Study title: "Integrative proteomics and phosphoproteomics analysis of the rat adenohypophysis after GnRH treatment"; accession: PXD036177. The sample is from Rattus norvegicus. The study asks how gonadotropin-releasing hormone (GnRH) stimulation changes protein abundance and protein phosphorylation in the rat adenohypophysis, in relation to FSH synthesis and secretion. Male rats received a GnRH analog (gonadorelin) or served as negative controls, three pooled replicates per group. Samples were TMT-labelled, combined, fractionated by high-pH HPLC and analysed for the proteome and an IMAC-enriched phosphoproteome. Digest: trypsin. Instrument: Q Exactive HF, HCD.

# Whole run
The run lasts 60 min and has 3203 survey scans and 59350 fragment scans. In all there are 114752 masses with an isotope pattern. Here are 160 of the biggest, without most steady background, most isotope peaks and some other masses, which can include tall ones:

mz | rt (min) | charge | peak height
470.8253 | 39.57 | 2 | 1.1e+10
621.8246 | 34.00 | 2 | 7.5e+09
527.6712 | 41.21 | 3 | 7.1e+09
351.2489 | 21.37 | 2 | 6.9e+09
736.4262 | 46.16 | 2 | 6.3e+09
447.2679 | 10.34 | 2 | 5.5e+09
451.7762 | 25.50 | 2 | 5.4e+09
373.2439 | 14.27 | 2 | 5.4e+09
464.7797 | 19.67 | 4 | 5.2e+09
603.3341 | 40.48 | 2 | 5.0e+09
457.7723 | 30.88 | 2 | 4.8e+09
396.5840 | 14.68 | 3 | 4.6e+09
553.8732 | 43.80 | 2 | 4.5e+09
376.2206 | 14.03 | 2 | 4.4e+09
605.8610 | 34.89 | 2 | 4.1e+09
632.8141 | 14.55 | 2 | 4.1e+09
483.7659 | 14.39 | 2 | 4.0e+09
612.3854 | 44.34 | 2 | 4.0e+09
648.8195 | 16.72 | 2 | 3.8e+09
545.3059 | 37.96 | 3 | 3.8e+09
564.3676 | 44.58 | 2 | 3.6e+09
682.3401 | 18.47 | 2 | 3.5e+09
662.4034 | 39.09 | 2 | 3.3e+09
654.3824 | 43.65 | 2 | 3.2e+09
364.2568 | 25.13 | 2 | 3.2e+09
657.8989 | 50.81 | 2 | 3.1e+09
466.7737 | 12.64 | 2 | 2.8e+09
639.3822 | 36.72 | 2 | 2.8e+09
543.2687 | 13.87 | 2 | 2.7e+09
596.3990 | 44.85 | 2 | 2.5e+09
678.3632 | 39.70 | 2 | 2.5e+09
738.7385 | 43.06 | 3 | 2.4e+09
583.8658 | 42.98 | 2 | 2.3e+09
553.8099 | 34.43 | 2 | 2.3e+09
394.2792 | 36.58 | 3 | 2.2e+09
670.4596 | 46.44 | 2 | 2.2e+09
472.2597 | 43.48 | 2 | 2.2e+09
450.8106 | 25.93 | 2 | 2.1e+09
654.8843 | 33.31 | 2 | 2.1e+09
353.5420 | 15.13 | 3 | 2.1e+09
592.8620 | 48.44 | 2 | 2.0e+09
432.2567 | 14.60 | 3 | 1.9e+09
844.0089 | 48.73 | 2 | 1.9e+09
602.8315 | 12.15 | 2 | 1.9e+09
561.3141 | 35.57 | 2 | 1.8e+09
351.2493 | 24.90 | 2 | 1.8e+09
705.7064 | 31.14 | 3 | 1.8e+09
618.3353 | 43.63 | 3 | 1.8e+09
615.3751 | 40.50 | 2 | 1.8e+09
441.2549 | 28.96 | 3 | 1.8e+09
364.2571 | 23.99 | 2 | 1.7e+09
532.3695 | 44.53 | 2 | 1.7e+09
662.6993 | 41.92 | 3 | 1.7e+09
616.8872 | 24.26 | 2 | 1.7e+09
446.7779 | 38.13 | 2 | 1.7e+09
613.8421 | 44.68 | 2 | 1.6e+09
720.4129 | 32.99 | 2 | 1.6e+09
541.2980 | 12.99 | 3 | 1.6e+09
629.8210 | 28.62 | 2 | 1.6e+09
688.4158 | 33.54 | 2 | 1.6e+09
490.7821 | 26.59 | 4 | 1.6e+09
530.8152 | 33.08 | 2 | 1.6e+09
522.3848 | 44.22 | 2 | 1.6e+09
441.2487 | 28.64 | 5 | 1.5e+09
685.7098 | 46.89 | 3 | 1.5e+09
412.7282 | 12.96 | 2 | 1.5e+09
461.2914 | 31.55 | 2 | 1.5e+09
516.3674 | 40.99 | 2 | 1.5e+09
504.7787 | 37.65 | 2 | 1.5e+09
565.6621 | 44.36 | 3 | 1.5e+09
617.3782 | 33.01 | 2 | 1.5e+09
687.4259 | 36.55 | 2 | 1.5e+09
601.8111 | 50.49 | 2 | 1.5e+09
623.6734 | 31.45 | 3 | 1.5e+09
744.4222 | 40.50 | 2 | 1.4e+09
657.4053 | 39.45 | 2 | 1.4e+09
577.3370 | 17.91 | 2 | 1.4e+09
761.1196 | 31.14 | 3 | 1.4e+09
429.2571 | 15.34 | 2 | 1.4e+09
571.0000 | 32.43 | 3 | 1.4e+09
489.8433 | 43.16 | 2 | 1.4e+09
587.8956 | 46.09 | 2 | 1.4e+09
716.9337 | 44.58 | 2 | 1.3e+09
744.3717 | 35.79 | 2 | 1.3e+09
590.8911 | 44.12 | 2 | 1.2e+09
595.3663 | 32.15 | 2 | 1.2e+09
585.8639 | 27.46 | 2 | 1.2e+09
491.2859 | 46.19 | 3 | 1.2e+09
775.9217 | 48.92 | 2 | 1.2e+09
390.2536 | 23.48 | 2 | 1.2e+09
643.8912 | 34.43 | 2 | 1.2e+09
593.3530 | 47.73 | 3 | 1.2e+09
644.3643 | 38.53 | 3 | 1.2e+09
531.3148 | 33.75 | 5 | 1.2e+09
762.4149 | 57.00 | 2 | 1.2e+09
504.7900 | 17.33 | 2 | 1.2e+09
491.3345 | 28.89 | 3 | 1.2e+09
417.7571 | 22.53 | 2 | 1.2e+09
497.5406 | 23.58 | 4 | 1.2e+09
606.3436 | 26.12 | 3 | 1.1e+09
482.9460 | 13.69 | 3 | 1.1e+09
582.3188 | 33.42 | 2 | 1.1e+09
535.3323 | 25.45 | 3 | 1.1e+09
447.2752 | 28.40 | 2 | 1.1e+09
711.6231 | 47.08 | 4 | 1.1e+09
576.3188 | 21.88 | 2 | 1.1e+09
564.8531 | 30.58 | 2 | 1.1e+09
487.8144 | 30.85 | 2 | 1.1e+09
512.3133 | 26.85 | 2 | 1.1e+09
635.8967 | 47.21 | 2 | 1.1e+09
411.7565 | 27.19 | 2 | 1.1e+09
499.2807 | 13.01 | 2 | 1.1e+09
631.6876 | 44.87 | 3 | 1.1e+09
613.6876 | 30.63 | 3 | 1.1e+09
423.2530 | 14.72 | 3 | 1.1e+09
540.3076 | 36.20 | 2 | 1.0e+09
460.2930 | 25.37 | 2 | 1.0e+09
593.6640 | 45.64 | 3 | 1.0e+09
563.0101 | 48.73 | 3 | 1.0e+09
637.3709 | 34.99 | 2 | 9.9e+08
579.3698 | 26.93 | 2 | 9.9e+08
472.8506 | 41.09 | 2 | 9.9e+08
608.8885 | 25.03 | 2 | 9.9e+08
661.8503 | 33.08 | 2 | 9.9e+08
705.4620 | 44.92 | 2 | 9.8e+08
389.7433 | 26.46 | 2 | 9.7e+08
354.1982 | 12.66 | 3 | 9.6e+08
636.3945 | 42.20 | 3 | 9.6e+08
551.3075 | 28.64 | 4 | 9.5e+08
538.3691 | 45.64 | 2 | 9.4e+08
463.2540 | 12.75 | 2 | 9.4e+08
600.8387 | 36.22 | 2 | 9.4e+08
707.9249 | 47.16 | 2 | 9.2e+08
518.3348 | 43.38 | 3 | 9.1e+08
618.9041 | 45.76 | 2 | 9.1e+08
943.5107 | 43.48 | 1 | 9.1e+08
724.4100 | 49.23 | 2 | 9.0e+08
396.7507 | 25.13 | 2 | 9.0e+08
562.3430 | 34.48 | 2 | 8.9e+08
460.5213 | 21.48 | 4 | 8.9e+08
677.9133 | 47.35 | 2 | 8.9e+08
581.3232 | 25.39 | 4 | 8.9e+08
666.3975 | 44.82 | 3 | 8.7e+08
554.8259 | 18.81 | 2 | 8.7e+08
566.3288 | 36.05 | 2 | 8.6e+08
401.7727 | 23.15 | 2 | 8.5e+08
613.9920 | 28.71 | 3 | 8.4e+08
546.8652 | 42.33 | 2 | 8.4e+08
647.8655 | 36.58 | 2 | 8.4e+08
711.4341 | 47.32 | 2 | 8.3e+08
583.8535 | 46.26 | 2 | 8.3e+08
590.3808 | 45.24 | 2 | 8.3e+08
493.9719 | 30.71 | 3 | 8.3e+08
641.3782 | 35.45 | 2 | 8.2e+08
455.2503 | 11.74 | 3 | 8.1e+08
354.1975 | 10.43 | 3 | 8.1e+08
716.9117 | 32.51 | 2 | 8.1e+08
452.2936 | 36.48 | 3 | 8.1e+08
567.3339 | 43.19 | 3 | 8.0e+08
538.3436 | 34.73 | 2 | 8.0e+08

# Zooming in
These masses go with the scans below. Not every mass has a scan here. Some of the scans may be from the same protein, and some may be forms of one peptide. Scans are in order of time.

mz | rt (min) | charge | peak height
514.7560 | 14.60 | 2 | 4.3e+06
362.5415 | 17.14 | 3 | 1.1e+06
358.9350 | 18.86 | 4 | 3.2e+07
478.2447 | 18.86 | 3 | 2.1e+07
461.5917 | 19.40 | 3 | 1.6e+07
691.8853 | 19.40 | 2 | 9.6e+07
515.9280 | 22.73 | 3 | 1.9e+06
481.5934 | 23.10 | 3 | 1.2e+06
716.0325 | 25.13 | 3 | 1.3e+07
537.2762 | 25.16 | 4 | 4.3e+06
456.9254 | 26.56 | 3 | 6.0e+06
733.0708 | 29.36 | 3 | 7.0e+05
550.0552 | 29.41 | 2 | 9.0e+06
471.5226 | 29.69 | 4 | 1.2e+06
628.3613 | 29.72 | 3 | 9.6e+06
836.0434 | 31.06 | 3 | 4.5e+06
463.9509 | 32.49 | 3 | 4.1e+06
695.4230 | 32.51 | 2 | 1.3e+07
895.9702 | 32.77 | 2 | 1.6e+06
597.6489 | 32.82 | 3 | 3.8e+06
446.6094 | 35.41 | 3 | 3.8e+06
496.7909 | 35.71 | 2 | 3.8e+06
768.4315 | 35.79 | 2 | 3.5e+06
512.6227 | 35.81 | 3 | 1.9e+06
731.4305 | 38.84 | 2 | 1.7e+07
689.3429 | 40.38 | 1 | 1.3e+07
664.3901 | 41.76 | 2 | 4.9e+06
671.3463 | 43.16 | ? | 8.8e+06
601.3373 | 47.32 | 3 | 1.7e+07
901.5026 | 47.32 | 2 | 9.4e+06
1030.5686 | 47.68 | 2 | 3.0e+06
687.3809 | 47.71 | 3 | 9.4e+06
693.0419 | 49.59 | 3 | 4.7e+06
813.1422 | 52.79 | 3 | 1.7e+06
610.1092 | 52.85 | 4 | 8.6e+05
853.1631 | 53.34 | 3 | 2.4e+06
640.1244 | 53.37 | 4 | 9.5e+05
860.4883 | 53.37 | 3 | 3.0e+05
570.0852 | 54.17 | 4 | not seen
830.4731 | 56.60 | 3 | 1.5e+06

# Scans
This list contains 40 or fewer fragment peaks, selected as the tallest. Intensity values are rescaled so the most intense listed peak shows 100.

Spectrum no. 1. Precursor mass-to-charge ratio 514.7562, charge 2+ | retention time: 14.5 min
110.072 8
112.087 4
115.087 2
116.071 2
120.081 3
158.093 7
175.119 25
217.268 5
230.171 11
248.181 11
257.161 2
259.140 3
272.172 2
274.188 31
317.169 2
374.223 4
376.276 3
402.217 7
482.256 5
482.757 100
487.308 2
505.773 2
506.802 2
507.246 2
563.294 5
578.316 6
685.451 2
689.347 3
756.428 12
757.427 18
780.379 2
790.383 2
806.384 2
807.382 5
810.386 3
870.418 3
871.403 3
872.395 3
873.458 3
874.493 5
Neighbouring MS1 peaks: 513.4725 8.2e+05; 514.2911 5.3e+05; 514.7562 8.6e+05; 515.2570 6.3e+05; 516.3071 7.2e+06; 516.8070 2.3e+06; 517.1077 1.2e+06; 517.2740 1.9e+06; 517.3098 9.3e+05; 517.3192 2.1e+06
Rank 1: (+229.16)-GDM(+15.99)FGTR, 90%
Protein: 55 kDa erythrocyte membrane protein (Mpp1, Q6F6B2)
Ions assigned:
immonium R-NH3: 112.087
immonium F: 120.081
y1-NH3: 158.093
y1: 175.119
cleaved tag: 230.171
y2-NH3: 259.140
a2: 374.223
b2: 402.217
precursor-CH4SO 2+: 482.757
y5-CH4SO: 563.294
b5-CH4SO: 689.347

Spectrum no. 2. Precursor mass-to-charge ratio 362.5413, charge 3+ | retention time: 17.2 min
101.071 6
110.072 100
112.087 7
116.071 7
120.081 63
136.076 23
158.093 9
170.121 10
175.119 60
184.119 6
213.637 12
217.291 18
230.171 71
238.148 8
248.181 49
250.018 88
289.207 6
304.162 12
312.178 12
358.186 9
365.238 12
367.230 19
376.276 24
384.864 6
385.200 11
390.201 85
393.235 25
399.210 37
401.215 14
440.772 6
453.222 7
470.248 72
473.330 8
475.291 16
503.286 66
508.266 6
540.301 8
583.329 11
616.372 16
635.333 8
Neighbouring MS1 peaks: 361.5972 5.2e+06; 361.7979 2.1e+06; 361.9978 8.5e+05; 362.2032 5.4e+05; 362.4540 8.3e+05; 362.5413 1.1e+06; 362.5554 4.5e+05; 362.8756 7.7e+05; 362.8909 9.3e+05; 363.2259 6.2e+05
Rank 1: (+229.16)-C(+57.02)LLASHR, 99%
Protein: Conserved oligomeric Golgi complex subunit 2 (Cog2, A6KJ08)
Ions assigned:
immonium H: 110.072
immonium R-NH3: 112.087
y1-NH3: 158.093
y1: 175.119
cleaved tag: 230.171
y2: 312.178
b1: 390.201
y3: 399.210
y4-NH3: 453.222
y4: 470.248
a2: 475.291
b2: 503.286
y5: 583.329
b3: 616.372

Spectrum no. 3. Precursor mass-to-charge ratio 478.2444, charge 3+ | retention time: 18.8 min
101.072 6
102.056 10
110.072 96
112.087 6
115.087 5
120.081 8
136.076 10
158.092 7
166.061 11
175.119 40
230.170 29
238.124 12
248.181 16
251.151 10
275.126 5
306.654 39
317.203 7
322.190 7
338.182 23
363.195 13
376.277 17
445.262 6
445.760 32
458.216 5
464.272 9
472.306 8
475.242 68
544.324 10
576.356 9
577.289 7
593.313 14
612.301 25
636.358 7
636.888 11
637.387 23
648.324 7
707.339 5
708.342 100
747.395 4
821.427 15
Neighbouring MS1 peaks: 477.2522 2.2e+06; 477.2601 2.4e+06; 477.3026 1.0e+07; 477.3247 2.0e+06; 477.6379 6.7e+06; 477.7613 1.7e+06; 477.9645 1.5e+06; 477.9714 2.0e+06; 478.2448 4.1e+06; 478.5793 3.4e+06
Rank 1: (+229.16)-SFEDIHHYR, 99%
Protein: GTPase KRas (Kras, P08644)
Ions assigned:
immonium E: 102.056
immonium H: 110.072
immonium R-NH3: 112.087
immonium F: 120.081
immonium Y: 136.076
y1-NH3: 158.092
y1: 175.119
cleaved tag: 230.170
y3 2+: 238.124
internal-IH: 251.151
internal-HH: 275.126
y4 2+: 306.654
b1: 317.203
y2: 338.182
y5 2+: 363.195
y3-NH3: 458.216
b2: 464.272
y3: 475.242
b3: 593.313
y4: 612.301
b4: 708.342
b5: 821.427

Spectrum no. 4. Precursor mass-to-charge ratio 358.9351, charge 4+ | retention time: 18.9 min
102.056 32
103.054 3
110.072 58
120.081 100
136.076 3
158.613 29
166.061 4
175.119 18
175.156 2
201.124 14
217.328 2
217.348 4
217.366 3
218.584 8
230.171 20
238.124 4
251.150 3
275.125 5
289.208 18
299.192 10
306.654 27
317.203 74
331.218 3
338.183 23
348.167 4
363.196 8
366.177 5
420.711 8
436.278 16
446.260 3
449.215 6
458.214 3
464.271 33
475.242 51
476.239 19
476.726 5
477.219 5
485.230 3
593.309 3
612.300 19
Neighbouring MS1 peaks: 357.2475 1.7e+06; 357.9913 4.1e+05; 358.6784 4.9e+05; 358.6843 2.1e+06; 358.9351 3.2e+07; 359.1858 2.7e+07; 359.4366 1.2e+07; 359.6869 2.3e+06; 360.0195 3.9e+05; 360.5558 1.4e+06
The same neutral mass as scan 3, at another charge and at about the same time. Recurring here: scan 3's b3, y1, y2, y3, y3 2+, y4, y4 2+ and y5 2+.
Rank 1: (+229.16)-SFEDIHHYR, 99%
Protein: GTPase KRas (Kras, P08644)
Ions assigned:
immonium E: 102.056
immonium H: 110.072
immonium F: 120.081
immonium Y: 136.076
y1: 175.119
cleaved tag: 230.171
y3 2+: 238.124
internal-IH: 251.150
internal-HH: 275.125
a1: 289.208
y4 2+: 306.654
b1: 317.203
y2: 338.183
y5 2+: 363.196
internal-DIH: 366.177
y6 2+: 420.711
a2: 436.278
b2-H2O: 446.260
y3-NH3: 458.214
b2: 464.271
y3: 475.242
y7 2+: 485.230
b3: 593.309
y4: 612.300

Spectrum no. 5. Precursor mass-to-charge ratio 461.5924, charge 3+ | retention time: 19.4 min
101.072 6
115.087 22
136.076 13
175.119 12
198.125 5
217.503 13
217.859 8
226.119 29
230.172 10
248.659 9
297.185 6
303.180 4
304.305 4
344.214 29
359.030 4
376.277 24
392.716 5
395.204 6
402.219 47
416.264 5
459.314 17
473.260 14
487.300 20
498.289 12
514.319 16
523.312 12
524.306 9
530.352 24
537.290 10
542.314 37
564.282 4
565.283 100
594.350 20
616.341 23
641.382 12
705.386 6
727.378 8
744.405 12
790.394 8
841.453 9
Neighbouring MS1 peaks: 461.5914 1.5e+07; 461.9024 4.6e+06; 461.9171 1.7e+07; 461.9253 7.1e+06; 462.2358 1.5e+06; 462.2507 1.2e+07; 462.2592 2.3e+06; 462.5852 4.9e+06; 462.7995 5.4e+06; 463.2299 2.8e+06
Rank 1: (+229.16)-GGPTPQEAIQR, 99%
Protein: Charged multivesicular body protein 4B (Chmp4b, A0A8I5ZP83)
Ions assigned:
immonium Q: 101.072
y1: 175.119
cleaved tag: 230.172
y2: 303.180
b2: 344.214
y3: 416.264
y4: 487.300
a4: 514.319
b4-H2O: 524.306
b4: 542.314
y5: 616.341
y6-NH3: 727.378
y6: 744.405
y7: 841.453

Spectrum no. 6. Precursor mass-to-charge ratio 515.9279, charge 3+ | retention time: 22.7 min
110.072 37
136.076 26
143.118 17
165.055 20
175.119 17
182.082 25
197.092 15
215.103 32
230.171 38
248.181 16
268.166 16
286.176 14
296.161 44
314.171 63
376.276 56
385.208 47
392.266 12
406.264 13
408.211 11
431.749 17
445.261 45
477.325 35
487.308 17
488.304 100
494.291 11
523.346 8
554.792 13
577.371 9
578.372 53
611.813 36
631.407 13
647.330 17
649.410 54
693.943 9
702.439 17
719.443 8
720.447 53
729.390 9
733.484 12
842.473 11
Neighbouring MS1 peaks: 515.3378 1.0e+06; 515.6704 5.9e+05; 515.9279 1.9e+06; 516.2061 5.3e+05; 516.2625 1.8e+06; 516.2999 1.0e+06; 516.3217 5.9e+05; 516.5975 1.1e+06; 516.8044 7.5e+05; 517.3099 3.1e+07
Rank 1: (+229.16)-FSQHLHENAAY, 85%
Protein: Protein phosphatase 1 regulatory subunit 21 (Ppp1r21, F1LYZ8)
Ions assigned:
immonium H: 110.072
immonium Y: 136.076
y1: 182.082
cleaved tag: 230.171
b7 2+: 554.792
b8 2+: 611.813
b9 2+: 647.330
b4: 729.390
b5: 842.473

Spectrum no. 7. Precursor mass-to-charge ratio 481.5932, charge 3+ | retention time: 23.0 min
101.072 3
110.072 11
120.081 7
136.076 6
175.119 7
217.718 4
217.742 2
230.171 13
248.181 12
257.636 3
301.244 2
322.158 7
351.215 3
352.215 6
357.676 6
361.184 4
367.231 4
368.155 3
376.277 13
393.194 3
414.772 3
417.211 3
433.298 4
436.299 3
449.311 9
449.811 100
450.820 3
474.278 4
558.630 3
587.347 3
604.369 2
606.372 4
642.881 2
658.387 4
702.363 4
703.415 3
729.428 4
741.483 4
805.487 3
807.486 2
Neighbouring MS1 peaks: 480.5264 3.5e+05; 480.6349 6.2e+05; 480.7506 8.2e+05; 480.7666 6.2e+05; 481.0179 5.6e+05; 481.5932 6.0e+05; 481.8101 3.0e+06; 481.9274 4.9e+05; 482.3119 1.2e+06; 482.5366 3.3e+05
Rank 1: (+229.16)-HM(+15.99)EAAALLGER, 99%
Protein: tRNA (adenine(58)-N(1))-methyltransferase non-catalytic subunit TRM6 (Trmt6, A6HQH3)
Ions assigned:
immonium H: 110.072
y1: 175.119
cleaved tag: 230.171
b2 2+: 257.636
b3 2+: 322.158
b4 2+: 357.676
y3: 361.184
b1: 367.231
b5 2+: 393.194
y5: 587.347
y6: 658.387
y7: 729.428

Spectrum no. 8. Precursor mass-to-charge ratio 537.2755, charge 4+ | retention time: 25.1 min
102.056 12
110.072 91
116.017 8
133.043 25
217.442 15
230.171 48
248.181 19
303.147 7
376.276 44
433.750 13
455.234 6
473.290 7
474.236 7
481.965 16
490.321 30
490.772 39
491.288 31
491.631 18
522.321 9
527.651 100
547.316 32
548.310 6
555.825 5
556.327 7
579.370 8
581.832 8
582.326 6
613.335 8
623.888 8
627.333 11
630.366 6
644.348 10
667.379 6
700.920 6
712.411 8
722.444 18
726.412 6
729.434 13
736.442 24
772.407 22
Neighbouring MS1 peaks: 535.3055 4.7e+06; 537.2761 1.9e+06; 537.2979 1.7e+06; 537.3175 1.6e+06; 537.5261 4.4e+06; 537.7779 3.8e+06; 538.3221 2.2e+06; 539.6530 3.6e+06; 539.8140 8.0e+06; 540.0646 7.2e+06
Rank 1: (+229.16)-AVETVHNLC(+57.02)C(+57.02)NENK(+229.16), 99%
Protein: Negative elongation factor complex member C/D (Nelfcd, A0A8I6B5Y3)
Ions assigned:
immonium E: 102.056
immonium H: 110.072
immonium C(cam): 133.043
cleaved tag: 230.171
y1: 376.276
b6 2+: 433.750
y2-NH3: 473.290
y2: 490.321
b7 2+: 490.772
b8 2+: 547.316
b9 2+: 627.333
b4: 630.366
b5: 729.434

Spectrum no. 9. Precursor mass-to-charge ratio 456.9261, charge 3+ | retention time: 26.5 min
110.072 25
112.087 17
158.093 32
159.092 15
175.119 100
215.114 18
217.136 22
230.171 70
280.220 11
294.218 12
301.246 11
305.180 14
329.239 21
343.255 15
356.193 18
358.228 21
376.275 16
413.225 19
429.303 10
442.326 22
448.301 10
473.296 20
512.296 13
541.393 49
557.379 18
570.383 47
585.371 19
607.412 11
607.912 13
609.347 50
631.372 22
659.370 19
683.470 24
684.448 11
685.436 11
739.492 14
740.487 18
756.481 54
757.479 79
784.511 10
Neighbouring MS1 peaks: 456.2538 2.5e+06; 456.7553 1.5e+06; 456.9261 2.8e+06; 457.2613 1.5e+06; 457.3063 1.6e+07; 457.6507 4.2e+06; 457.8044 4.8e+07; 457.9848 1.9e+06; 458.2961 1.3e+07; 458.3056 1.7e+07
Rank 1: (+229.16)-VSGWTPVHTR, 99%
Protein: Ribonuclease P/MRP subunit p38 (Rpp38, A0A8I6ACC6)
Ions assigned:
immonium H: 110.072
immonium R-NH3: 112.087
y1-NH3: 158.093
immonium W: 159.092
y1: 175.119
cleaved tag: 230.171
a1: 301.246
y5 2+: 305.180
b1: 329.239
y3: 413.225
b3: 473.296
y4: 512.296
y5: 609.347
b4: 659.370

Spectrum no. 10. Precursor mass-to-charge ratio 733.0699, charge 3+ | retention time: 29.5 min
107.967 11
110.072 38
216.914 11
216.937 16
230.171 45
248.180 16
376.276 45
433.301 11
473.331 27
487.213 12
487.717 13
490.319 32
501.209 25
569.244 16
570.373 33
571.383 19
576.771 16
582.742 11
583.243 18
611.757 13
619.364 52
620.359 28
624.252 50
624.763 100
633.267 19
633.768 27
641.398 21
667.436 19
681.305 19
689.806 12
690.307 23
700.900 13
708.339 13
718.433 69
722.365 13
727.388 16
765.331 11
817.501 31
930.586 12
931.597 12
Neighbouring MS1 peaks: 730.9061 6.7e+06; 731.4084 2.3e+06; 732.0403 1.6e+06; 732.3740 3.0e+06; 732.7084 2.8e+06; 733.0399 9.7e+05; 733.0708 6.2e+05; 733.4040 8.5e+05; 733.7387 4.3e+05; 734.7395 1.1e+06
Rank 1: (+229.16)-ALLNN(+0.98)SHYYHLAHGK(+229.16), 20%; else (+229.16)-ALLN(+0.98)NSHYYHLAHGK(+229.16), 10%
Protein: Dihydrolipoyl dehydrogenase, mitochondrial (Dld, Q6P6R2), if the peptide is right
Ions assigned, taking the likeliest candidate:
immonium H: 110.072
cleaved tag: 230.171
y1: 376.276
y2: 433.301
y4: 641.398
b10 2+: 722.365
precursor-NH3 3+: 727.388

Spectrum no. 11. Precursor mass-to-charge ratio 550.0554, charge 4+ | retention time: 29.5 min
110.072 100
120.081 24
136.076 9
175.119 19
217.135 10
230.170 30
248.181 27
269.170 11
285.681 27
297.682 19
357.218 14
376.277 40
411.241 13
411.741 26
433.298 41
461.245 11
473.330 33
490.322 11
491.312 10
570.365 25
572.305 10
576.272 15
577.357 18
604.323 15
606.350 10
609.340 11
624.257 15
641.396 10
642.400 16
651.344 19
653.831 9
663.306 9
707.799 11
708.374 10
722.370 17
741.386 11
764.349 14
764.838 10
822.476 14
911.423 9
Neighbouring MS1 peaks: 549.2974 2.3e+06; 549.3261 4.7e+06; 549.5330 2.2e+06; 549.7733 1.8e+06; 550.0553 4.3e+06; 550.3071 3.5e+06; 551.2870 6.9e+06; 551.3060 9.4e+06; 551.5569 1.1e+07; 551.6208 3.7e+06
Rank 1: (+229.16)-ALLN(+0.98)NSHYYHLAHGK(+229.16), 90%; else (+229.16)-ALLNN(+0.98)SHYYHLAHGK(+229.16), 5%
Protein: Dihydrolipoyl dehydrogenase, mitochondrial (Dld, Q6P6R2)
Ions assigned, taking the likeliest candidate:
immonium H: 110.072
immonium Y: 136.076
cleaved tag: 230.170
y3 2+: 285.681
y1: 376.277
y2: 433.298
y3: 570.365
b8 2+: 572.305
y8 2+: 609.340
y4: 641.396
b4: 642.400
b9 2+: 653.831
b10 2+: 722.370

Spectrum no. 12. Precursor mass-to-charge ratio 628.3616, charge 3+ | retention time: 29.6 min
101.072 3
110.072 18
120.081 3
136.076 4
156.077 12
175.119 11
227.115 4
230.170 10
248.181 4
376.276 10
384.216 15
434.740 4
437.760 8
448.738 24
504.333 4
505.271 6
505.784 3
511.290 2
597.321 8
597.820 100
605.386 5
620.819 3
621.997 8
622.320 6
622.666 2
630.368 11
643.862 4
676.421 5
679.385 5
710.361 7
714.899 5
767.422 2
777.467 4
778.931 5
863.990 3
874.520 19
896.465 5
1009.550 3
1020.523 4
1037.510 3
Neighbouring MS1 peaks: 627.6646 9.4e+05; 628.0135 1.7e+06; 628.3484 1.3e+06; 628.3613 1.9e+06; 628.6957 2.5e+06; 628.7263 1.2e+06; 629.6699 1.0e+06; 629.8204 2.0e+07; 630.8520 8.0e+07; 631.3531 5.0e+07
Rank 1: (+229.16)-ASIEHELPTATQK(+229.16), 99%
Protein: Protein phosphatase 1 regulatory subunit 21 (Ppp1r21, F1LYZ8)
Ions assigned:
immonium Q: 101.072
immonium H: 110.072
cleaved tag: 230.170
y1: 376.276
b5 2+: 384.216
y6 2+: 437.760
b6 2+: 448.738
y2: 504.333
b7 2+: 505.271
y3: 605.386
b4: 630.368
y4: 676.421
b5: 767.422
y5: 777.467
y6: 874.520
b6: 896.465
b7: 1009.550

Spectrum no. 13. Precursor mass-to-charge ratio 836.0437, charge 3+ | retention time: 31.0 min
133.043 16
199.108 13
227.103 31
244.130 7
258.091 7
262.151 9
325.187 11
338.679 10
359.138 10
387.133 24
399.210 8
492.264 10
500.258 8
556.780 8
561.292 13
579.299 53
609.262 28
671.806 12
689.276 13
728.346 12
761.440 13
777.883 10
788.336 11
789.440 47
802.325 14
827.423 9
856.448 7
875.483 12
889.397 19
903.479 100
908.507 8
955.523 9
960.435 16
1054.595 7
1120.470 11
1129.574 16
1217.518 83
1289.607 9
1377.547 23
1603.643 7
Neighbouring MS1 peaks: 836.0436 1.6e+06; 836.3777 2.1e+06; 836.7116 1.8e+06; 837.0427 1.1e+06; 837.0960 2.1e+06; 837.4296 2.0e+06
Rank 1: (+229.16)-DFSPINPEC(+57.02)PC(+57.02)ATC(+57.02)QTHSR, 99%
Protein: Queuine tRNA-ribosyltransferase catalytic subunit 1 (Qtrt1, Q4QR99)
Ions assigned:
immonium C(cam): 133.043
internal-PE-CO: 199.108
internal-PE: 227.103
internal-C(+57.02)P: 258.091
y2: 262.151
internal-PIN: 325.187
internal-PEC(+57.02): 387.133
y3: 399.210
b2: 492.264
y4: 500.258
b3-H2O: 561.292
b3: 579.299
y10 2+: 609.262
y11 2+: 689.276
a5: 761.440
b5: 789.440
y13 2+: 802.325
a6: 875.483
y7: 889.397
b6: 903.479
y8: 960.435
y9: 1120.470
b8: 1129.574
y10: 1217.518
b9: 1289.607
y11: 1377.547
y13: 1603.643

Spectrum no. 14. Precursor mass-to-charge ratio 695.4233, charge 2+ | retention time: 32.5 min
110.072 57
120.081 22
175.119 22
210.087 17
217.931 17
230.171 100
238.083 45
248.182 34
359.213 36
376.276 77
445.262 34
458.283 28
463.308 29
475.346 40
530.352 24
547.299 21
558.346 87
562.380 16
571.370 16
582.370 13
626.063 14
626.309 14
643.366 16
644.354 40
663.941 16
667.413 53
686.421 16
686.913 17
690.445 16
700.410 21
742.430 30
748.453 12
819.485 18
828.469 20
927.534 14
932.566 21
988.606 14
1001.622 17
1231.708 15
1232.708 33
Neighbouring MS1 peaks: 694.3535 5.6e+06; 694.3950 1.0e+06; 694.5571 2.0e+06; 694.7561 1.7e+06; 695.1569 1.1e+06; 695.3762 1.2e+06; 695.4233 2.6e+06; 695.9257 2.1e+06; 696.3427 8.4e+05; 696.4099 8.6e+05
Rank 1: (+229.16)-EVLEQVSK(+229.16), 99%
Protein: Acyl-CoA synthetase short-chain family member 3, mitochondrial (Acss3, A0A0G2K047)
Ions assigned:
cleaved tag: 230.171
b1: 359.213
y1: 376.276
b2: 458.283
y2: 463.308
y3: 562.380
b3: 571.370
precursor-H2O 2+: 686.421
precursor-NH3 2+: 686.913
y4: 690.445
b4: 700.410
y5: 819.485
b5: 828.469
b6: 927.534
y6: 932.566

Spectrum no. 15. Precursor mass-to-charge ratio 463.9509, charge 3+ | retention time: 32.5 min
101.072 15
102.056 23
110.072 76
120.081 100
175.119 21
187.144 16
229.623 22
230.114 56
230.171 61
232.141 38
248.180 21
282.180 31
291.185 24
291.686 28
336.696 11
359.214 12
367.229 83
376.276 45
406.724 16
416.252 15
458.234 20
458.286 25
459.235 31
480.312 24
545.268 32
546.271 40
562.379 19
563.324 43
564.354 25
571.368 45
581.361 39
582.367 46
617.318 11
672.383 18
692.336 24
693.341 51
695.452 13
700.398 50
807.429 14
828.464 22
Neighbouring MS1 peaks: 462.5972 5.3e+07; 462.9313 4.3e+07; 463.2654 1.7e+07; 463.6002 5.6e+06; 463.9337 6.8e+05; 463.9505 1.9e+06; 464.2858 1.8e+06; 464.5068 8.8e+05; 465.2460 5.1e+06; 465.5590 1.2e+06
The same neutral mass as scan 14, in a different charge state and at about the same time. The peaks in common include scan 14's b1, b2, b3, b4, b5, y1 and y3.
Rank 1: (+229.16)-EVLEQVSK(+229.16), 98%
Protein: Acyl-CoA synthetase short-chain family member 3, mitochondrial (Acss3, A0A0G2K047)
Ions assigned:
immonium Q: 101.072
immonium E: 102.056
cleaved tag: 230.171
b1: 359.214
y1: 376.276
b2: 458.286
y3: 562.379
b3: 571.368
b4: 700.398
b5: 828.464

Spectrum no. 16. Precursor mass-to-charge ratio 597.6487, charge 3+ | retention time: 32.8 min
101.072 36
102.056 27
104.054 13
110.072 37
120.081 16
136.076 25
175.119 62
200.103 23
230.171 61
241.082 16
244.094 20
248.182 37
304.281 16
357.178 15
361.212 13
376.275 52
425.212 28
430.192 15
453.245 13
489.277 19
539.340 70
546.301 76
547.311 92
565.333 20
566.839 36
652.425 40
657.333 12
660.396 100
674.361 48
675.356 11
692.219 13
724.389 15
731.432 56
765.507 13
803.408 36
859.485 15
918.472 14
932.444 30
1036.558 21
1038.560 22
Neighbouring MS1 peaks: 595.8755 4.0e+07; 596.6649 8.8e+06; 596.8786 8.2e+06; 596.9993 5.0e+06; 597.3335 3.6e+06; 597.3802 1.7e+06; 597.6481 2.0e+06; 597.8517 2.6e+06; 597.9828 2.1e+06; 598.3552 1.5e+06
Rank 1: (+229.16)-MSVLAQEEQGGSAVR, 99%
Protein: Negative elongation factor complex member C/D (Nelfcd, A0A8I6B5Y3)
Ions assigned:
immonium Q: 101.072
immonium E: 102.056
immonium M: 104.054
y1: 175.119
internal-AQ: 200.103
cleaved tag: 230.171
b1: 361.212
y5: 489.277
y6: 546.301
b3: 547.311
y7-NH3: 657.333
b4: 660.396
y7: 674.361
b5: 731.432
y8: 803.408
b6: 859.485
y9: 932.444

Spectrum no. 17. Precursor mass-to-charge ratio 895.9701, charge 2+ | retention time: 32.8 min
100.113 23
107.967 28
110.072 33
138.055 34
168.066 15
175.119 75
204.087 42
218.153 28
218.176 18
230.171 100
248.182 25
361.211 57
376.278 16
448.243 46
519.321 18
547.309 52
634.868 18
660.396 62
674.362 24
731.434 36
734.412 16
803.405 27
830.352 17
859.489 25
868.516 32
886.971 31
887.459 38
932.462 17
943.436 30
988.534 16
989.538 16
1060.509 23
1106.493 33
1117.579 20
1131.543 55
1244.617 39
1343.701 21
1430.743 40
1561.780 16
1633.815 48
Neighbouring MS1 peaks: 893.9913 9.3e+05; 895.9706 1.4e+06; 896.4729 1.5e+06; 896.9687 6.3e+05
Same neutral mass as scan 16, at another charge and at about the same time. The peaks in common include scan 16's b3, b4, b5, b6, y1, y7, y8 and y9.
Rank 1: (+229.16)-MSVLAQEEQGGSAVR, 99%
Protein: Negative elongation factor complex member C/D (Nelfcd, A0A8I6B5Y3)
Ions assigned:
y1: 175.119
cleaved tag: 230.171
b1: 361.211
b2: 448.243
a3: 519.321
b3: 547.309
b4: 660.396
y7: 674.362
b5: 731.434
y8: 803.405
b6: 859.489
precursor-H2O 2+: 886.971
precursor-NH3 2+: 887.459
y9: 932.462
b7: 988.534
b7 isotope: 989.538
y10: 1060.509
b8: 1117.579
y11: 1131.543
y12: 1244.617
y13: 1343.701
y14: 1430.743

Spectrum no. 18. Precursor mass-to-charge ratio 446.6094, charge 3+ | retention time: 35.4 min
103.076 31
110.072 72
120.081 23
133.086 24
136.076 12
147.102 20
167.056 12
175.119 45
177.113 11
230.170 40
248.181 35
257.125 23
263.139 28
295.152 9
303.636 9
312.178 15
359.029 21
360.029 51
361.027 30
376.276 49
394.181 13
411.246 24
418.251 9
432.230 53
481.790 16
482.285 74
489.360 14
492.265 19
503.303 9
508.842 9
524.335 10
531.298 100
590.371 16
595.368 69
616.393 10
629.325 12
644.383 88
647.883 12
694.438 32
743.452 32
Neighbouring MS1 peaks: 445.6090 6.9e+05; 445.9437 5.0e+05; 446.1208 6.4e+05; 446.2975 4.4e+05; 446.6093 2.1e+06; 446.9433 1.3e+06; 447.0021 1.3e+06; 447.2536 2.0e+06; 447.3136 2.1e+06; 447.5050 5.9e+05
Rank 1: (+229.16)-SDVIVLAVHR, 99%
Protein: Metalloreductase STEAP4 (Steap4, Q4V8K1)
Ions assigned:
immonium H: 110.072
y1: 175.119
cleaved tag: 230.170
y2-NH3: 295.152
y2: 312.178
y3: 411.246
b2: 432.230
y4: 482.285
a3: 503.303
b3: 531.298
y5: 595.368
b4: 644.383
y6: 694.438
b5: 743.452

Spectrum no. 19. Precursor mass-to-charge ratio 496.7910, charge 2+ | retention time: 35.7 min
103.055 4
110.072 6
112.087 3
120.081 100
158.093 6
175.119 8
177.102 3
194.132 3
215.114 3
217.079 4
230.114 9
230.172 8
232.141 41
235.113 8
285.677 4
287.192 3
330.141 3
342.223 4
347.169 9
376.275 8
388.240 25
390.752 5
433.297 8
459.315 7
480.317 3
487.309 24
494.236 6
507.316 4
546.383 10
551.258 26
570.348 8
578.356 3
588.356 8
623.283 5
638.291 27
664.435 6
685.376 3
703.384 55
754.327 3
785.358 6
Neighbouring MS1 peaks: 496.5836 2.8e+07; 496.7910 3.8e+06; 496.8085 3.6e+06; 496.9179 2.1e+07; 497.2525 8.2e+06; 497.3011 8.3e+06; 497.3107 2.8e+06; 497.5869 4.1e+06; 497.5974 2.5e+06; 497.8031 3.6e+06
Rank 1: none found

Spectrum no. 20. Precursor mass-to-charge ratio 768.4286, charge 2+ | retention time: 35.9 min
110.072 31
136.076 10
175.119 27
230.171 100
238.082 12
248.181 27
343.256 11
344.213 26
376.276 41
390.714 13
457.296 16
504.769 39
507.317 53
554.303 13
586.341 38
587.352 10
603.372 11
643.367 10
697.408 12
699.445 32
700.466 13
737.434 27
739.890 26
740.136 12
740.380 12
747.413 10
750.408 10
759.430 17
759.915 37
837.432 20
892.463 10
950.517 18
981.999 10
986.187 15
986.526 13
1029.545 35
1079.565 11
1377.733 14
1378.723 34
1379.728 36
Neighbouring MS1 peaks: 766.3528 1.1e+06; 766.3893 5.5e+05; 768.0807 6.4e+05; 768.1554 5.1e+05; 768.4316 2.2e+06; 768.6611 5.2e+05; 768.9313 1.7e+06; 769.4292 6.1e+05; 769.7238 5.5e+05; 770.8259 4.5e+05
Rank 1: (+229.16)-NLELSQDMK(+229.16), 99%
Protein: Protein phosphatase 1 regulatory subunit 21 (Ppp1r21, F1LYZ8)
Ions assigned:
cleaved tag: 230.171
b1: 344.213
y1: 376.276
b2: 457.296
y2: 507.317
b3: 586.341
y4: 750.408
precursor-H2O 2+: 759.430
precursor-NH3 2+: 759.915
y5: 837.432
y6: 950.517
b7: 1029.545
y7: 1079.565

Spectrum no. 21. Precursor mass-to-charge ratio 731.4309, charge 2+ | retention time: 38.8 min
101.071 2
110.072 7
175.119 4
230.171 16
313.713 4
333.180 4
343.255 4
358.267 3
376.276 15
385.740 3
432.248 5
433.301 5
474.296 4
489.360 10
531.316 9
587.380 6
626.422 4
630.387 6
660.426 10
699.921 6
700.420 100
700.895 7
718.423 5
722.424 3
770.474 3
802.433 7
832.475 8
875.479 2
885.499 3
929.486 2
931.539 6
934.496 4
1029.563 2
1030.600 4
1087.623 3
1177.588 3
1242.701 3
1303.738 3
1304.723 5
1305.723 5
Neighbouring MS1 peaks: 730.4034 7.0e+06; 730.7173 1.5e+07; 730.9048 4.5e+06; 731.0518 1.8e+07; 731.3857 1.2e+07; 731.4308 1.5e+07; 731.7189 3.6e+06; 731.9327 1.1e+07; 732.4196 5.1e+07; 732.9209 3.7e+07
Rank 1: (+229.16)-CVVVGDGAVGK(+229.16), 99%
Protein: Cell division control protein 42 homolog (Cdc42, Q8CFN2) (or a close relative)
Ions assigned:
cleaved tag: 230.171
b1: 333.180
y1-H2O: 358.267
y1: 376.276
b2: 432.248
y2: 433.301
b3: 531.316
b4: 630.387
y5: 660.426
precursor-H2O 2+: 722.424
b6: 802.433
y7: 832.475
y8: 931.539
b9: 1029.563
y9: 1030.600

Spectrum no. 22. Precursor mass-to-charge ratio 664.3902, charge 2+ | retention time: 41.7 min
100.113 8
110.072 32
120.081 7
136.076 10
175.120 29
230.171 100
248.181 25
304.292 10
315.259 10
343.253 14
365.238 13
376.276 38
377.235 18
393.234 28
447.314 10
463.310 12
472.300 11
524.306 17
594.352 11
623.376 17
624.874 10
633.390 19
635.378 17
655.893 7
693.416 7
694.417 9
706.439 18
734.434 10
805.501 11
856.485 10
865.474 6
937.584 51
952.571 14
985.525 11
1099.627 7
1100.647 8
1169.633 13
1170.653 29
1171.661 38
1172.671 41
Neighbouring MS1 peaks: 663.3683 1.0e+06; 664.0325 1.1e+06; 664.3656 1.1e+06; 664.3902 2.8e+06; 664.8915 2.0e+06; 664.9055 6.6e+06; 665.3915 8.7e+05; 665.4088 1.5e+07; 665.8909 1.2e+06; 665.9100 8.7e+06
Rank 1: (+229.16)-LEYVMSK(+229.16), 99%
Protein: Ral GEF with PH domain and SH3 binding motif 2 (Ralgps2, A0A0G2JTI5)
Ions assigned:
immonium Y: 136.076
cleaved tag: 230.171
a1: 315.259
b1: 343.253
y1: 376.276
y2: 463.310
b2: 472.300
y3: 594.352
y4: 693.416
a4: 706.439
b4: 734.434
y5: 856.485
b5: 865.474
y6: 985.525

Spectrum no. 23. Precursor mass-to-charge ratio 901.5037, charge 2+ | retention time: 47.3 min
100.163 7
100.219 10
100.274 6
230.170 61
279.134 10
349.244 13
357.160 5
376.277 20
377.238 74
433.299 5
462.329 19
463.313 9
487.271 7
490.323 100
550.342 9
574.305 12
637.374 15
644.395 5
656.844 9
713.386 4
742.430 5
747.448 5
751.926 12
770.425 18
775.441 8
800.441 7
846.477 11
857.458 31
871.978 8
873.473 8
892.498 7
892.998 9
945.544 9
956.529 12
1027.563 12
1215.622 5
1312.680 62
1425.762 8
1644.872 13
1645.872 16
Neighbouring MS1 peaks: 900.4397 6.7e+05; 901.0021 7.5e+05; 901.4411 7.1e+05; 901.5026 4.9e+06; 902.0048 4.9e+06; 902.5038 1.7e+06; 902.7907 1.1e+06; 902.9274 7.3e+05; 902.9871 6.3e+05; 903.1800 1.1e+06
Rank 1: (+229.16)-FLPGMAVGYSSSK(+229.16), 99%
Protein: Spermidine synthase (Srm, M0RCX8)
Ions assigned:
cleaved tag: 230.170
a1: 349.244
internal-PGMA: 357.160
y1: 376.277
b1: 377.238
a2: 462.329
y2: 463.313
b2: 490.323
y3: 550.342
y4: 637.374
b4: 644.395
y11 2+: 656.844
y12 2+: 713.386
a5: 747.448
b5: 775.441
y5: 800.441
b6: 846.477
y6: 857.458
precursor-H2O 2+: 892.498
precursor-H2O 2+ isotope: 892.998
b7: 945.544
y7: 956.529
y8: 1027.563
y10: 1215.622
y11: 1312.680
y12: 1425.762

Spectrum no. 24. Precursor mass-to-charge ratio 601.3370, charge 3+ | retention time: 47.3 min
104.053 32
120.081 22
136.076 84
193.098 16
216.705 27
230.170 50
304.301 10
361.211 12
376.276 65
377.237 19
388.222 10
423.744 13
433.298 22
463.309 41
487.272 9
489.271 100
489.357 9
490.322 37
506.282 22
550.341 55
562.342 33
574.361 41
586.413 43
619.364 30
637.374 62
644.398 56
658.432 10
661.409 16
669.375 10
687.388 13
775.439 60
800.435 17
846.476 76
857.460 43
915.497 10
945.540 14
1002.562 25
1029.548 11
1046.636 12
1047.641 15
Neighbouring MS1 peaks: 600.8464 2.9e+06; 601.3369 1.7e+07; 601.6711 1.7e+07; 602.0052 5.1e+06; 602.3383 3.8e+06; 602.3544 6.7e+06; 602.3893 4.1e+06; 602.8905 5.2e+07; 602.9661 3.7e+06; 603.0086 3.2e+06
The same neutral mass as scan 23, in a different charge state and at about the same time. Shared peaks include scan 23's b6, b7, y1, y2, y3, y4, y5 and y6.
Rank 1: (+229.16)-FLPGMAVGYSSSK(+229.16), 99%
Protein: Spermidine synthase (Srm, M0RCX8)
Ions assigned:
immonium M: 104.053
immonium F: 120.081
immonium Y: 136.076
cleaved tag: 230.170
y1: 376.276
b1: 377.237
y2: 463.309
b2: 490.322
y3: 550.341
y4-H2O: 619.364
y4: 637.374
b4: 644.398
b5: 775.439
y5: 800.435
b6: 846.476
y6: 857.460
b7: 945.540
b8: 1002.562

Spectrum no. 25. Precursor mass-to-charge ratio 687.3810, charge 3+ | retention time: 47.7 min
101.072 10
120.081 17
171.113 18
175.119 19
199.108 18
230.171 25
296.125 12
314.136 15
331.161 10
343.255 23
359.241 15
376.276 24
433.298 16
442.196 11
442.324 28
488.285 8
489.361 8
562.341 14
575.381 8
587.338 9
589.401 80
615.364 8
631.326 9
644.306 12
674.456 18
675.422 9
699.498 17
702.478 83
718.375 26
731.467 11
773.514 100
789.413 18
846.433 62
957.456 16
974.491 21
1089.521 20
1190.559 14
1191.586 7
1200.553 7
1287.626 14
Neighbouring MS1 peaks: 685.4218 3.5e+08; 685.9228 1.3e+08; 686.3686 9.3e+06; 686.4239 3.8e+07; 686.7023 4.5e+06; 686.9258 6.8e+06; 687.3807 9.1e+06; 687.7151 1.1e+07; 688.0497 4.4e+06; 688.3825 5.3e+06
Rank 1: (+229.16)-IVFIAPTDQGAETEALR, 99%
Protein: 55 kDa erythrocyte membrane protein (Mpp1, Q6F6B2)
Ions assigned:
immonium Q: 101.072
immonium F: 120.081
internal-PT-CO: 171.113
y1: 175.119
internal-PT: 199.108
cleaved tag: 230.171
internal-PTD-H2O: 296.125
internal-PTD: 314.136
b1: 343.255
y3: 359.241
internal-PTDQ: 442.196
b2: 442.324
y4: 488.285
b4: 702.478
y6: 718.375
b5: 773.514
y7: 789.413
y8: 846.433
y9: 974.491
y10: 1089.521
y11: 1190.559
y12: 1287.626

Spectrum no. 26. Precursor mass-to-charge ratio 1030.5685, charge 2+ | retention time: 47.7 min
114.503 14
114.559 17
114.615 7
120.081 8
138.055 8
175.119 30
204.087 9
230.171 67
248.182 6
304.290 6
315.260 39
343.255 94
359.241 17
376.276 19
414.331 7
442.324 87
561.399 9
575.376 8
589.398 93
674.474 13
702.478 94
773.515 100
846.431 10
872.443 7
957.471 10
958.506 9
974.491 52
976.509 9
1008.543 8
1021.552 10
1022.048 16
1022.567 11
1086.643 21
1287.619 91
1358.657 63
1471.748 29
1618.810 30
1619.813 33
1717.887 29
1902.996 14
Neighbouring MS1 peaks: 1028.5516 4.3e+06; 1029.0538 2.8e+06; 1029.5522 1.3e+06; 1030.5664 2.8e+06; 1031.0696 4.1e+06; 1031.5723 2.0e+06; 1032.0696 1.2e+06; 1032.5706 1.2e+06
The same neutral mass as scan 25, in a different charge state and at about the same time. The peaks in common include that scan's b2, b4, b5, y1, y3, y8, y9 and y12.
Rank 1: (+229.16)-IVFIAPTDQGAETEALR, 99%
Protein: 55 kDa erythrocyte membrane protein (Mpp1, Q6F6B2)
Ions assigned:
immonium F: 120.081
y1: 175.119
cleaved tag: 230.171
a1: 315.260
b1: 343.255
y3: 359.241
a2: 414.331
b2: 442.324
a3: 561.399
b3: 589.398
b4: 702.478
b5: 773.515
y8: 846.431
y9-NH3: 957.471
y9: 974.491
precursor-NH3 2+: 1022.048
b8: 1086.643
y12: 1287.619
y13: 1358.657
y14: 1471.748
y15: 1618.810
y15 isotope: 1619.813
y16: 1717.887

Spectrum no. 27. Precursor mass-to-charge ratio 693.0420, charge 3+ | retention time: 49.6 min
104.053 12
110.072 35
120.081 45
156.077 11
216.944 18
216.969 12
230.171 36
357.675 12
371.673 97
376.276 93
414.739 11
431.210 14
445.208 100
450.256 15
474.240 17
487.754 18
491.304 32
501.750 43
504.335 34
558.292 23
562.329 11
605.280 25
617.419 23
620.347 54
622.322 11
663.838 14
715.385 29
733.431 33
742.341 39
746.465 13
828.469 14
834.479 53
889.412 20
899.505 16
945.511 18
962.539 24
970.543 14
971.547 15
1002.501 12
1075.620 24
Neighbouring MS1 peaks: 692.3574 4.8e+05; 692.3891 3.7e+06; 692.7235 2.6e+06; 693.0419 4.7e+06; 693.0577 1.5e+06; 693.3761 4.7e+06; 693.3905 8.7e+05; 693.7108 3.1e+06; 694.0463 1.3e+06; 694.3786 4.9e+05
Rank 1: (+229.16)-EDMHFILQTLEDK(+229.16), 99%
Protein: Ribonuclease P/MRP subunit p38 (Rpp38, A0A8I6ACC6)
Ions assigned:
immonium M: 104.053
immonium H: 110.072
immonium F: 120.081
cleaved tag: 230.171
b4 2+: 371.673
y1: 376.276
b5 2+: 445.208
b2: 474.240
y2: 491.304
b6 2+: 501.750
b7 2+: 558.292
b3: 605.280
y3: 620.347
b8 2+: 622.322
b9-H2O 2+: 663.838
y4: 733.431
b4: 742.341
y5: 834.479
b5: 889.412
y6-NH3: 945.511
y6: 962.539
b6: 1002.501
y7: 1075.620
Probable second peptide in the scan: (+229.16)-ELENLAAMDLELQK(+229.16), charge 3, m/z 692.39; its peaks: y2 504.335, y3 617.419, b4 715.385, y4 746.465, b5 828.469, b6 899.505, b7 970.543

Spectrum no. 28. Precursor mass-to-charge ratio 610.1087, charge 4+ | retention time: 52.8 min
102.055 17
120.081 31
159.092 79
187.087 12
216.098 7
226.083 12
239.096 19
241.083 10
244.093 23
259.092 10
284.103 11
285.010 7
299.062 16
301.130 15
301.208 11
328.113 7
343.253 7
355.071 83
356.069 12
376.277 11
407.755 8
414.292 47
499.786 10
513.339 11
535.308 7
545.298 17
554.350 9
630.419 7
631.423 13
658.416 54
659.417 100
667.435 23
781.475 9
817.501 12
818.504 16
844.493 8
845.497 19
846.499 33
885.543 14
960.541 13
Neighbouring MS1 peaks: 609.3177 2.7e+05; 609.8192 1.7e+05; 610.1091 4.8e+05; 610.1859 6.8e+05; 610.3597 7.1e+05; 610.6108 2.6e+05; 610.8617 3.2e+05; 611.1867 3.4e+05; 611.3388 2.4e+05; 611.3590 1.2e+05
Rank 1: (+229.16)-IPNIFAIGDVVAGPM(+15.99)LAHK(+229.16), 99%
Protein: Dihydrolipoyl dehydrogenase, mitochondrial (Dld, Q6P6R2)
Ions assigned:
immonium F: 120.081
b1: 343.253
y1: 376.277
y7 2+: 499.786
y2: 513.339
y8 2+: 535.308
b3: 554.350
b4: 667.435
y5: 844.493
b6: 885.543

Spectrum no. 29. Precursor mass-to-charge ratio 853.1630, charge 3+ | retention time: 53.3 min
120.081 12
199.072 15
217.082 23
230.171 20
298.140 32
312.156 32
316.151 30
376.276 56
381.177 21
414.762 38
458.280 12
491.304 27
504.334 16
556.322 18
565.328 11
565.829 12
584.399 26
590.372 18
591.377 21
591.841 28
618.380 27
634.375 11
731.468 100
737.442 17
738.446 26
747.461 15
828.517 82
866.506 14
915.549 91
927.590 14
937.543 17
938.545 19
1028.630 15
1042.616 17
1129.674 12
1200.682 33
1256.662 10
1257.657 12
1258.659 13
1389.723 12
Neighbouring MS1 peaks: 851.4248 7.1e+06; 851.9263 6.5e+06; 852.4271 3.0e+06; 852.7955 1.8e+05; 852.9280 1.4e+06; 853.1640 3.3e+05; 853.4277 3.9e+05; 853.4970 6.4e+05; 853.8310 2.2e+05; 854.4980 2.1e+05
Rank 1: (+229.16)-IQIFPVDSAIDTISPLNQK(+229.16), 99%
Protein: Protein phosphatase 1 regulatory subunit 21 (Ppp1r21, F1LYZ8)
Ions assigned:
immonium F: 120.081
internal-DT-H2O: 199.072
internal-DT: 217.082
cleaved tag: 230.171
internal-PVD: 312.156
y1: 376.276
y5 2+: 414.762
y6 2+: 458.280
y2: 504.334
b3: 584.399
y3: 618.380
b4: 731.468
b5: 828.517
y6: 915.549
b6: 927.590
y7: 1028.630
b7: 1042.616
y8: 1129.674
b9: 1200.682

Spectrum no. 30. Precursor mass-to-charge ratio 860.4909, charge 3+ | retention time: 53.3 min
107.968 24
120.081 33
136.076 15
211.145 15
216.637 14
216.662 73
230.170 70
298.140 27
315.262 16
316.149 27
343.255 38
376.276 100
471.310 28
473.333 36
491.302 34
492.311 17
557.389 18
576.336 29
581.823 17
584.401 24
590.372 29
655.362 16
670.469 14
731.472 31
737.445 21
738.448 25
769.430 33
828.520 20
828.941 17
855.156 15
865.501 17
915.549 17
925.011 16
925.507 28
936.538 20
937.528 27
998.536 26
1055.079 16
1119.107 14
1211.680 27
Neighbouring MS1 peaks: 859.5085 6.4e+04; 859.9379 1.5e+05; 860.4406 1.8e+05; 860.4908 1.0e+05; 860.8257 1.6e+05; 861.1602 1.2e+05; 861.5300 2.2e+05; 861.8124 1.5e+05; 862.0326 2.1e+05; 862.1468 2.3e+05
Rank 1: (+229.16)-IQIFPVDSAIDTISPLNQK(+229.16) with a sodium ion in place of a proton (+21.982 Da) (unlocalised), 40%
Protein: Protein phosphatase 1 regulatory subunit 21 (Ppp1r21, F1LYZ8), if the peptide is right
Ions assigned:
immonium F: 120.081
cleaved tag: 230.170
a1: 315.262
b1: 343.255
y1: 376.276
b2: 471.310
b3: 584.401
b4: 731.472
y12 2+: 769.430
b5: 828.520
y6: 915.549
y15 2+: 925.011
y15 2+ isotope: 925.507
y16 2+: 998.536
y17 2+: 1055.079
y18 2+: 1119.107

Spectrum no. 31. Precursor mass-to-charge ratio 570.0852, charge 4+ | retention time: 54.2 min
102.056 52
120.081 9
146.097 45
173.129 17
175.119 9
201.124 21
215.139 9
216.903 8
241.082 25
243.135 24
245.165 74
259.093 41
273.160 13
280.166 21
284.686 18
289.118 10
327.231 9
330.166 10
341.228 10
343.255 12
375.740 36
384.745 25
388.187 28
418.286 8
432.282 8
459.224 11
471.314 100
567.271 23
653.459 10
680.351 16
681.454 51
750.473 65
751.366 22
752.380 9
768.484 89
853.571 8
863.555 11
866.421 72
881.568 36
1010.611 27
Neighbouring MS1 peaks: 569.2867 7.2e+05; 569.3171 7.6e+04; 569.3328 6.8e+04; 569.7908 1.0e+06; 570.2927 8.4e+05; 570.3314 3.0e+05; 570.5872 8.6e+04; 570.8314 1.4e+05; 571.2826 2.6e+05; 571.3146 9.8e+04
Rank 1: (+229.16)-QIPLSLSVYLFAVNTINR, 85%
Protein: Glutamate receptor (Grik2, F1M855)
Ions assigned:
immonium F: 120.081
y1: 175.119
b2: 471.314
a4: 653.459
b4: 681.454
b5-H2O: 750.473
b5: 768.484
a6: 853.571
b6-H2O: 863.555
b6: 881.568

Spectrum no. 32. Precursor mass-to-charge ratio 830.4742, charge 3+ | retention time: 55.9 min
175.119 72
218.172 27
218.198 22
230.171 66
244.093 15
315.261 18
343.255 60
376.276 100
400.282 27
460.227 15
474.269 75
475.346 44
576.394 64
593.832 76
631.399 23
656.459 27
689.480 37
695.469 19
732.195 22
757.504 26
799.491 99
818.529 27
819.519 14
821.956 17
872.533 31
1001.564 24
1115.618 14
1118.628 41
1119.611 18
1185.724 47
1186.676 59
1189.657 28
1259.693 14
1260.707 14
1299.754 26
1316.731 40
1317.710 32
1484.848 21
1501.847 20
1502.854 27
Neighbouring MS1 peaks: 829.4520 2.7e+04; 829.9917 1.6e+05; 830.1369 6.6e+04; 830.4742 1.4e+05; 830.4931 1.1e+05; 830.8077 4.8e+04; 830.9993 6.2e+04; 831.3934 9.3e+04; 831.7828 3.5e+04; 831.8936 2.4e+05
Rank 1: no reliable match
Seems to contain ions of: (+229.16)-LISLTDENALAGNEELTVK(+229.16), charge 3, m/z 830.14; its peaks: y1 376.276, y2 475.346, y3 576.394, b4 656.459, y4 689.480, b5 757.504, b6 872.533, b8 1115.618, y8 1118.628, y9 1189.657

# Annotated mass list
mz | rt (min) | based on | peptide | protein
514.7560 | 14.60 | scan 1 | (+229.16)-GDM(+15.99)FGTR | Mpp1
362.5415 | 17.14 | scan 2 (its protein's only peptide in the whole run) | (+229.16)-C(+57.02)LLASHR | Cog2 (rests on one peptide)
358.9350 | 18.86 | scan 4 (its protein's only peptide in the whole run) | (+229.16)-SFEDIHHYR | Kras (rests on one peptide)
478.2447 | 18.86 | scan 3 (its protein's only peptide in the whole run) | (+229.16)-SFEDIHHYR | Kras (rests on one peptide)
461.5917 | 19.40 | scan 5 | (+229.16)-GGPTPQEAIQR | Chmp4b
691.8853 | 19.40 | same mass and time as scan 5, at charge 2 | (+229.16)-GGPTPQEAIQR | Chmp4b
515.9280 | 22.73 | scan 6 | (+229.16)-FSQHLHENAAY | Ppp1r21
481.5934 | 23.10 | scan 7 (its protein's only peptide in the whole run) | (+229.16)-HM(+15.99)EAAALLGER | Trmt6 (rests on one peptide)
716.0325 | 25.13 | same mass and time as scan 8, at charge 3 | (+229.16)-AVETVHNLC(+57.02)C(+57.02)NENK(+229.16) | Nelfcd
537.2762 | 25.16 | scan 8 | (+229.16)-AVETVHNLC(+57.02)C(+57.02)NENK(+229.16) | Nelfcd
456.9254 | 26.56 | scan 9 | (+229.16)-VSGWTPVHTR | Rpp38
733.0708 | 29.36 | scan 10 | (+229.16)-ALLNN(+0.98)SHYYHLAHGK(+229.16) (only a guess) | Dld, if the peptide is right
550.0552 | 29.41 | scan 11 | (+229.16)-ALLN(+0.98)NSHYYHLAHGK(+229.16) (site uncertain) | Dld
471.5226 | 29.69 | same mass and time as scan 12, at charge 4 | (+229.16)-ASIEHELPTATQK(+229.16) | Ppp1r21
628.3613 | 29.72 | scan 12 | (+229.16)-ASIEHELPTATQK(+229.16) | Ppp1r21
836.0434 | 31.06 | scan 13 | (+229.16)-DFSPINPEC(+57.02)PC(+57.02)ATC(+57.02)QTHSR | Qtrt1
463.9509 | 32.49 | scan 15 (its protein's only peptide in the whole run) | (+229.16)-EVLEQVSK(+229.16) | Acss3 (rests on one peptide)
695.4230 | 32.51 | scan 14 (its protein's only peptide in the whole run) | (+229.16)-EVLEQVSK(+229.16) | Acss3 (rests on one peptide)
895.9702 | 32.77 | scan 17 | (+229.16)-MSVLAQEEQGGSAVR | Nelfcd
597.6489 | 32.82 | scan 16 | (+229.16)-MSVLAQEEQGGSAVR | Nelfcd
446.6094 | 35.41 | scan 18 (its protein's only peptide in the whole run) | (+229.16)-SDVIVLAVHR | Steap4 (rests on one peptide)
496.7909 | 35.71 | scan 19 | unknown | -
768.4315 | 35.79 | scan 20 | (+229.16)-NLELSQDMK(+229.16) | Ppp1r21
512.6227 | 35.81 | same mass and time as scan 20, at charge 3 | (+229.16)-NLELSQDMK(+229.16) | Ppp1r21
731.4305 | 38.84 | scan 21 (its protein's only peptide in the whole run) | (+229.16)-CVVVGDGAVGK(+229.16) | Cdc42 (or a close relative) (rests on one peptide)
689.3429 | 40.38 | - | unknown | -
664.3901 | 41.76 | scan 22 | (+229.16)-LEYVMSK(+229.16) | Ralgps2
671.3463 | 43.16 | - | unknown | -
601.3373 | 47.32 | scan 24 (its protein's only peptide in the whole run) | (+229.16)-FLPGMAVGYSSSK(+229.16) | Srm (rests on one peptide)
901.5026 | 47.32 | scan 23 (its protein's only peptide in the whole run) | (+229.16)-FLPGMAVGYSSSK(+229.16) | Srm (rests on one peptide)
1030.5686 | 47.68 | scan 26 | (+229.16)-IVFIAPTDQGAETEALR | Mpp1
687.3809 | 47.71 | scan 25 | (+229.16)-IVFIAPTDQGAETEALR | Mpp1
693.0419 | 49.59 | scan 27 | (+229.16)-EDMHFILQTLEDK(+229.16) | Rpp38
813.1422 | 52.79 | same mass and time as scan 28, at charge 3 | (+229.16)-IPNIFAIGDVVAGPM(+15.99)LAHK(+229.16) | Dld
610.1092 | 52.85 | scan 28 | (+229.16)-IPNIFAIGDVVAGPM(+15.99)LAHK(+229.16) | Dld
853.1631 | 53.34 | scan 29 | (+229.16)-IQIFPVDSAIDTISPLNQK(+229.16) | Ppp1r21
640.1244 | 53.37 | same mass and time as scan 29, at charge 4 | (+229.16)-IQIFPVDSAIDTISPLNQK(+229.16) | Ppp1r21
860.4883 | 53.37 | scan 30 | (+229.16)-IQIFPVDSAIDTISPLNQK(+229.16) plus a sodium ion in place of a proton (+21.982 Da), site not determined (only a guess) | Ppp1r21, if the peptide is right
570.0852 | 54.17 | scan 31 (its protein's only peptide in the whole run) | (+229.16)-QIPLSLSVYLFAVNTINR | Grik2 (rests on one peptide)
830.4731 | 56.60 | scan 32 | unknown | -

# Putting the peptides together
- Scans 1, 25 and 26: 2 peptides of 55 kDa erythrocyte membrane protein (Mpp1, Q6F6B2). These scans cover residues 357-363 and 398-414 of its 467 residues.
- Scans 6, 12, 20 and 29: 4 peptides of Protein phosphatase 1 regulatory subunit 21 (Ppp1r21, F1LYZ8). These scans cover residues 281-310, 381-389 and 449-461 of its 780 residues. Scan 30 may belong here too.
- Scans 8, 16 and 17: 2 peptides of Negative elongation factor complex member C/D (Nelfcd, A0A8I6B5Y3). These scans cover residues 246-260 and 390-403 of its 591 residues.
- Scans 9 and 27: 2 peptides of Ribonuclease P/MRP subunit p38 (Rpp38, A0A8I6ACC6). These scans cover residues 47-59 and 98-107 of its 280 residues.
- Scans 11 and 28: 2 peptides of Dihydrolipoyl dehydrogenase, mitochondrial (Dld, Q6P6R2). These scans cover residues 90-104 and 347-365 of its 509 residues. Scan 10 may belong here too.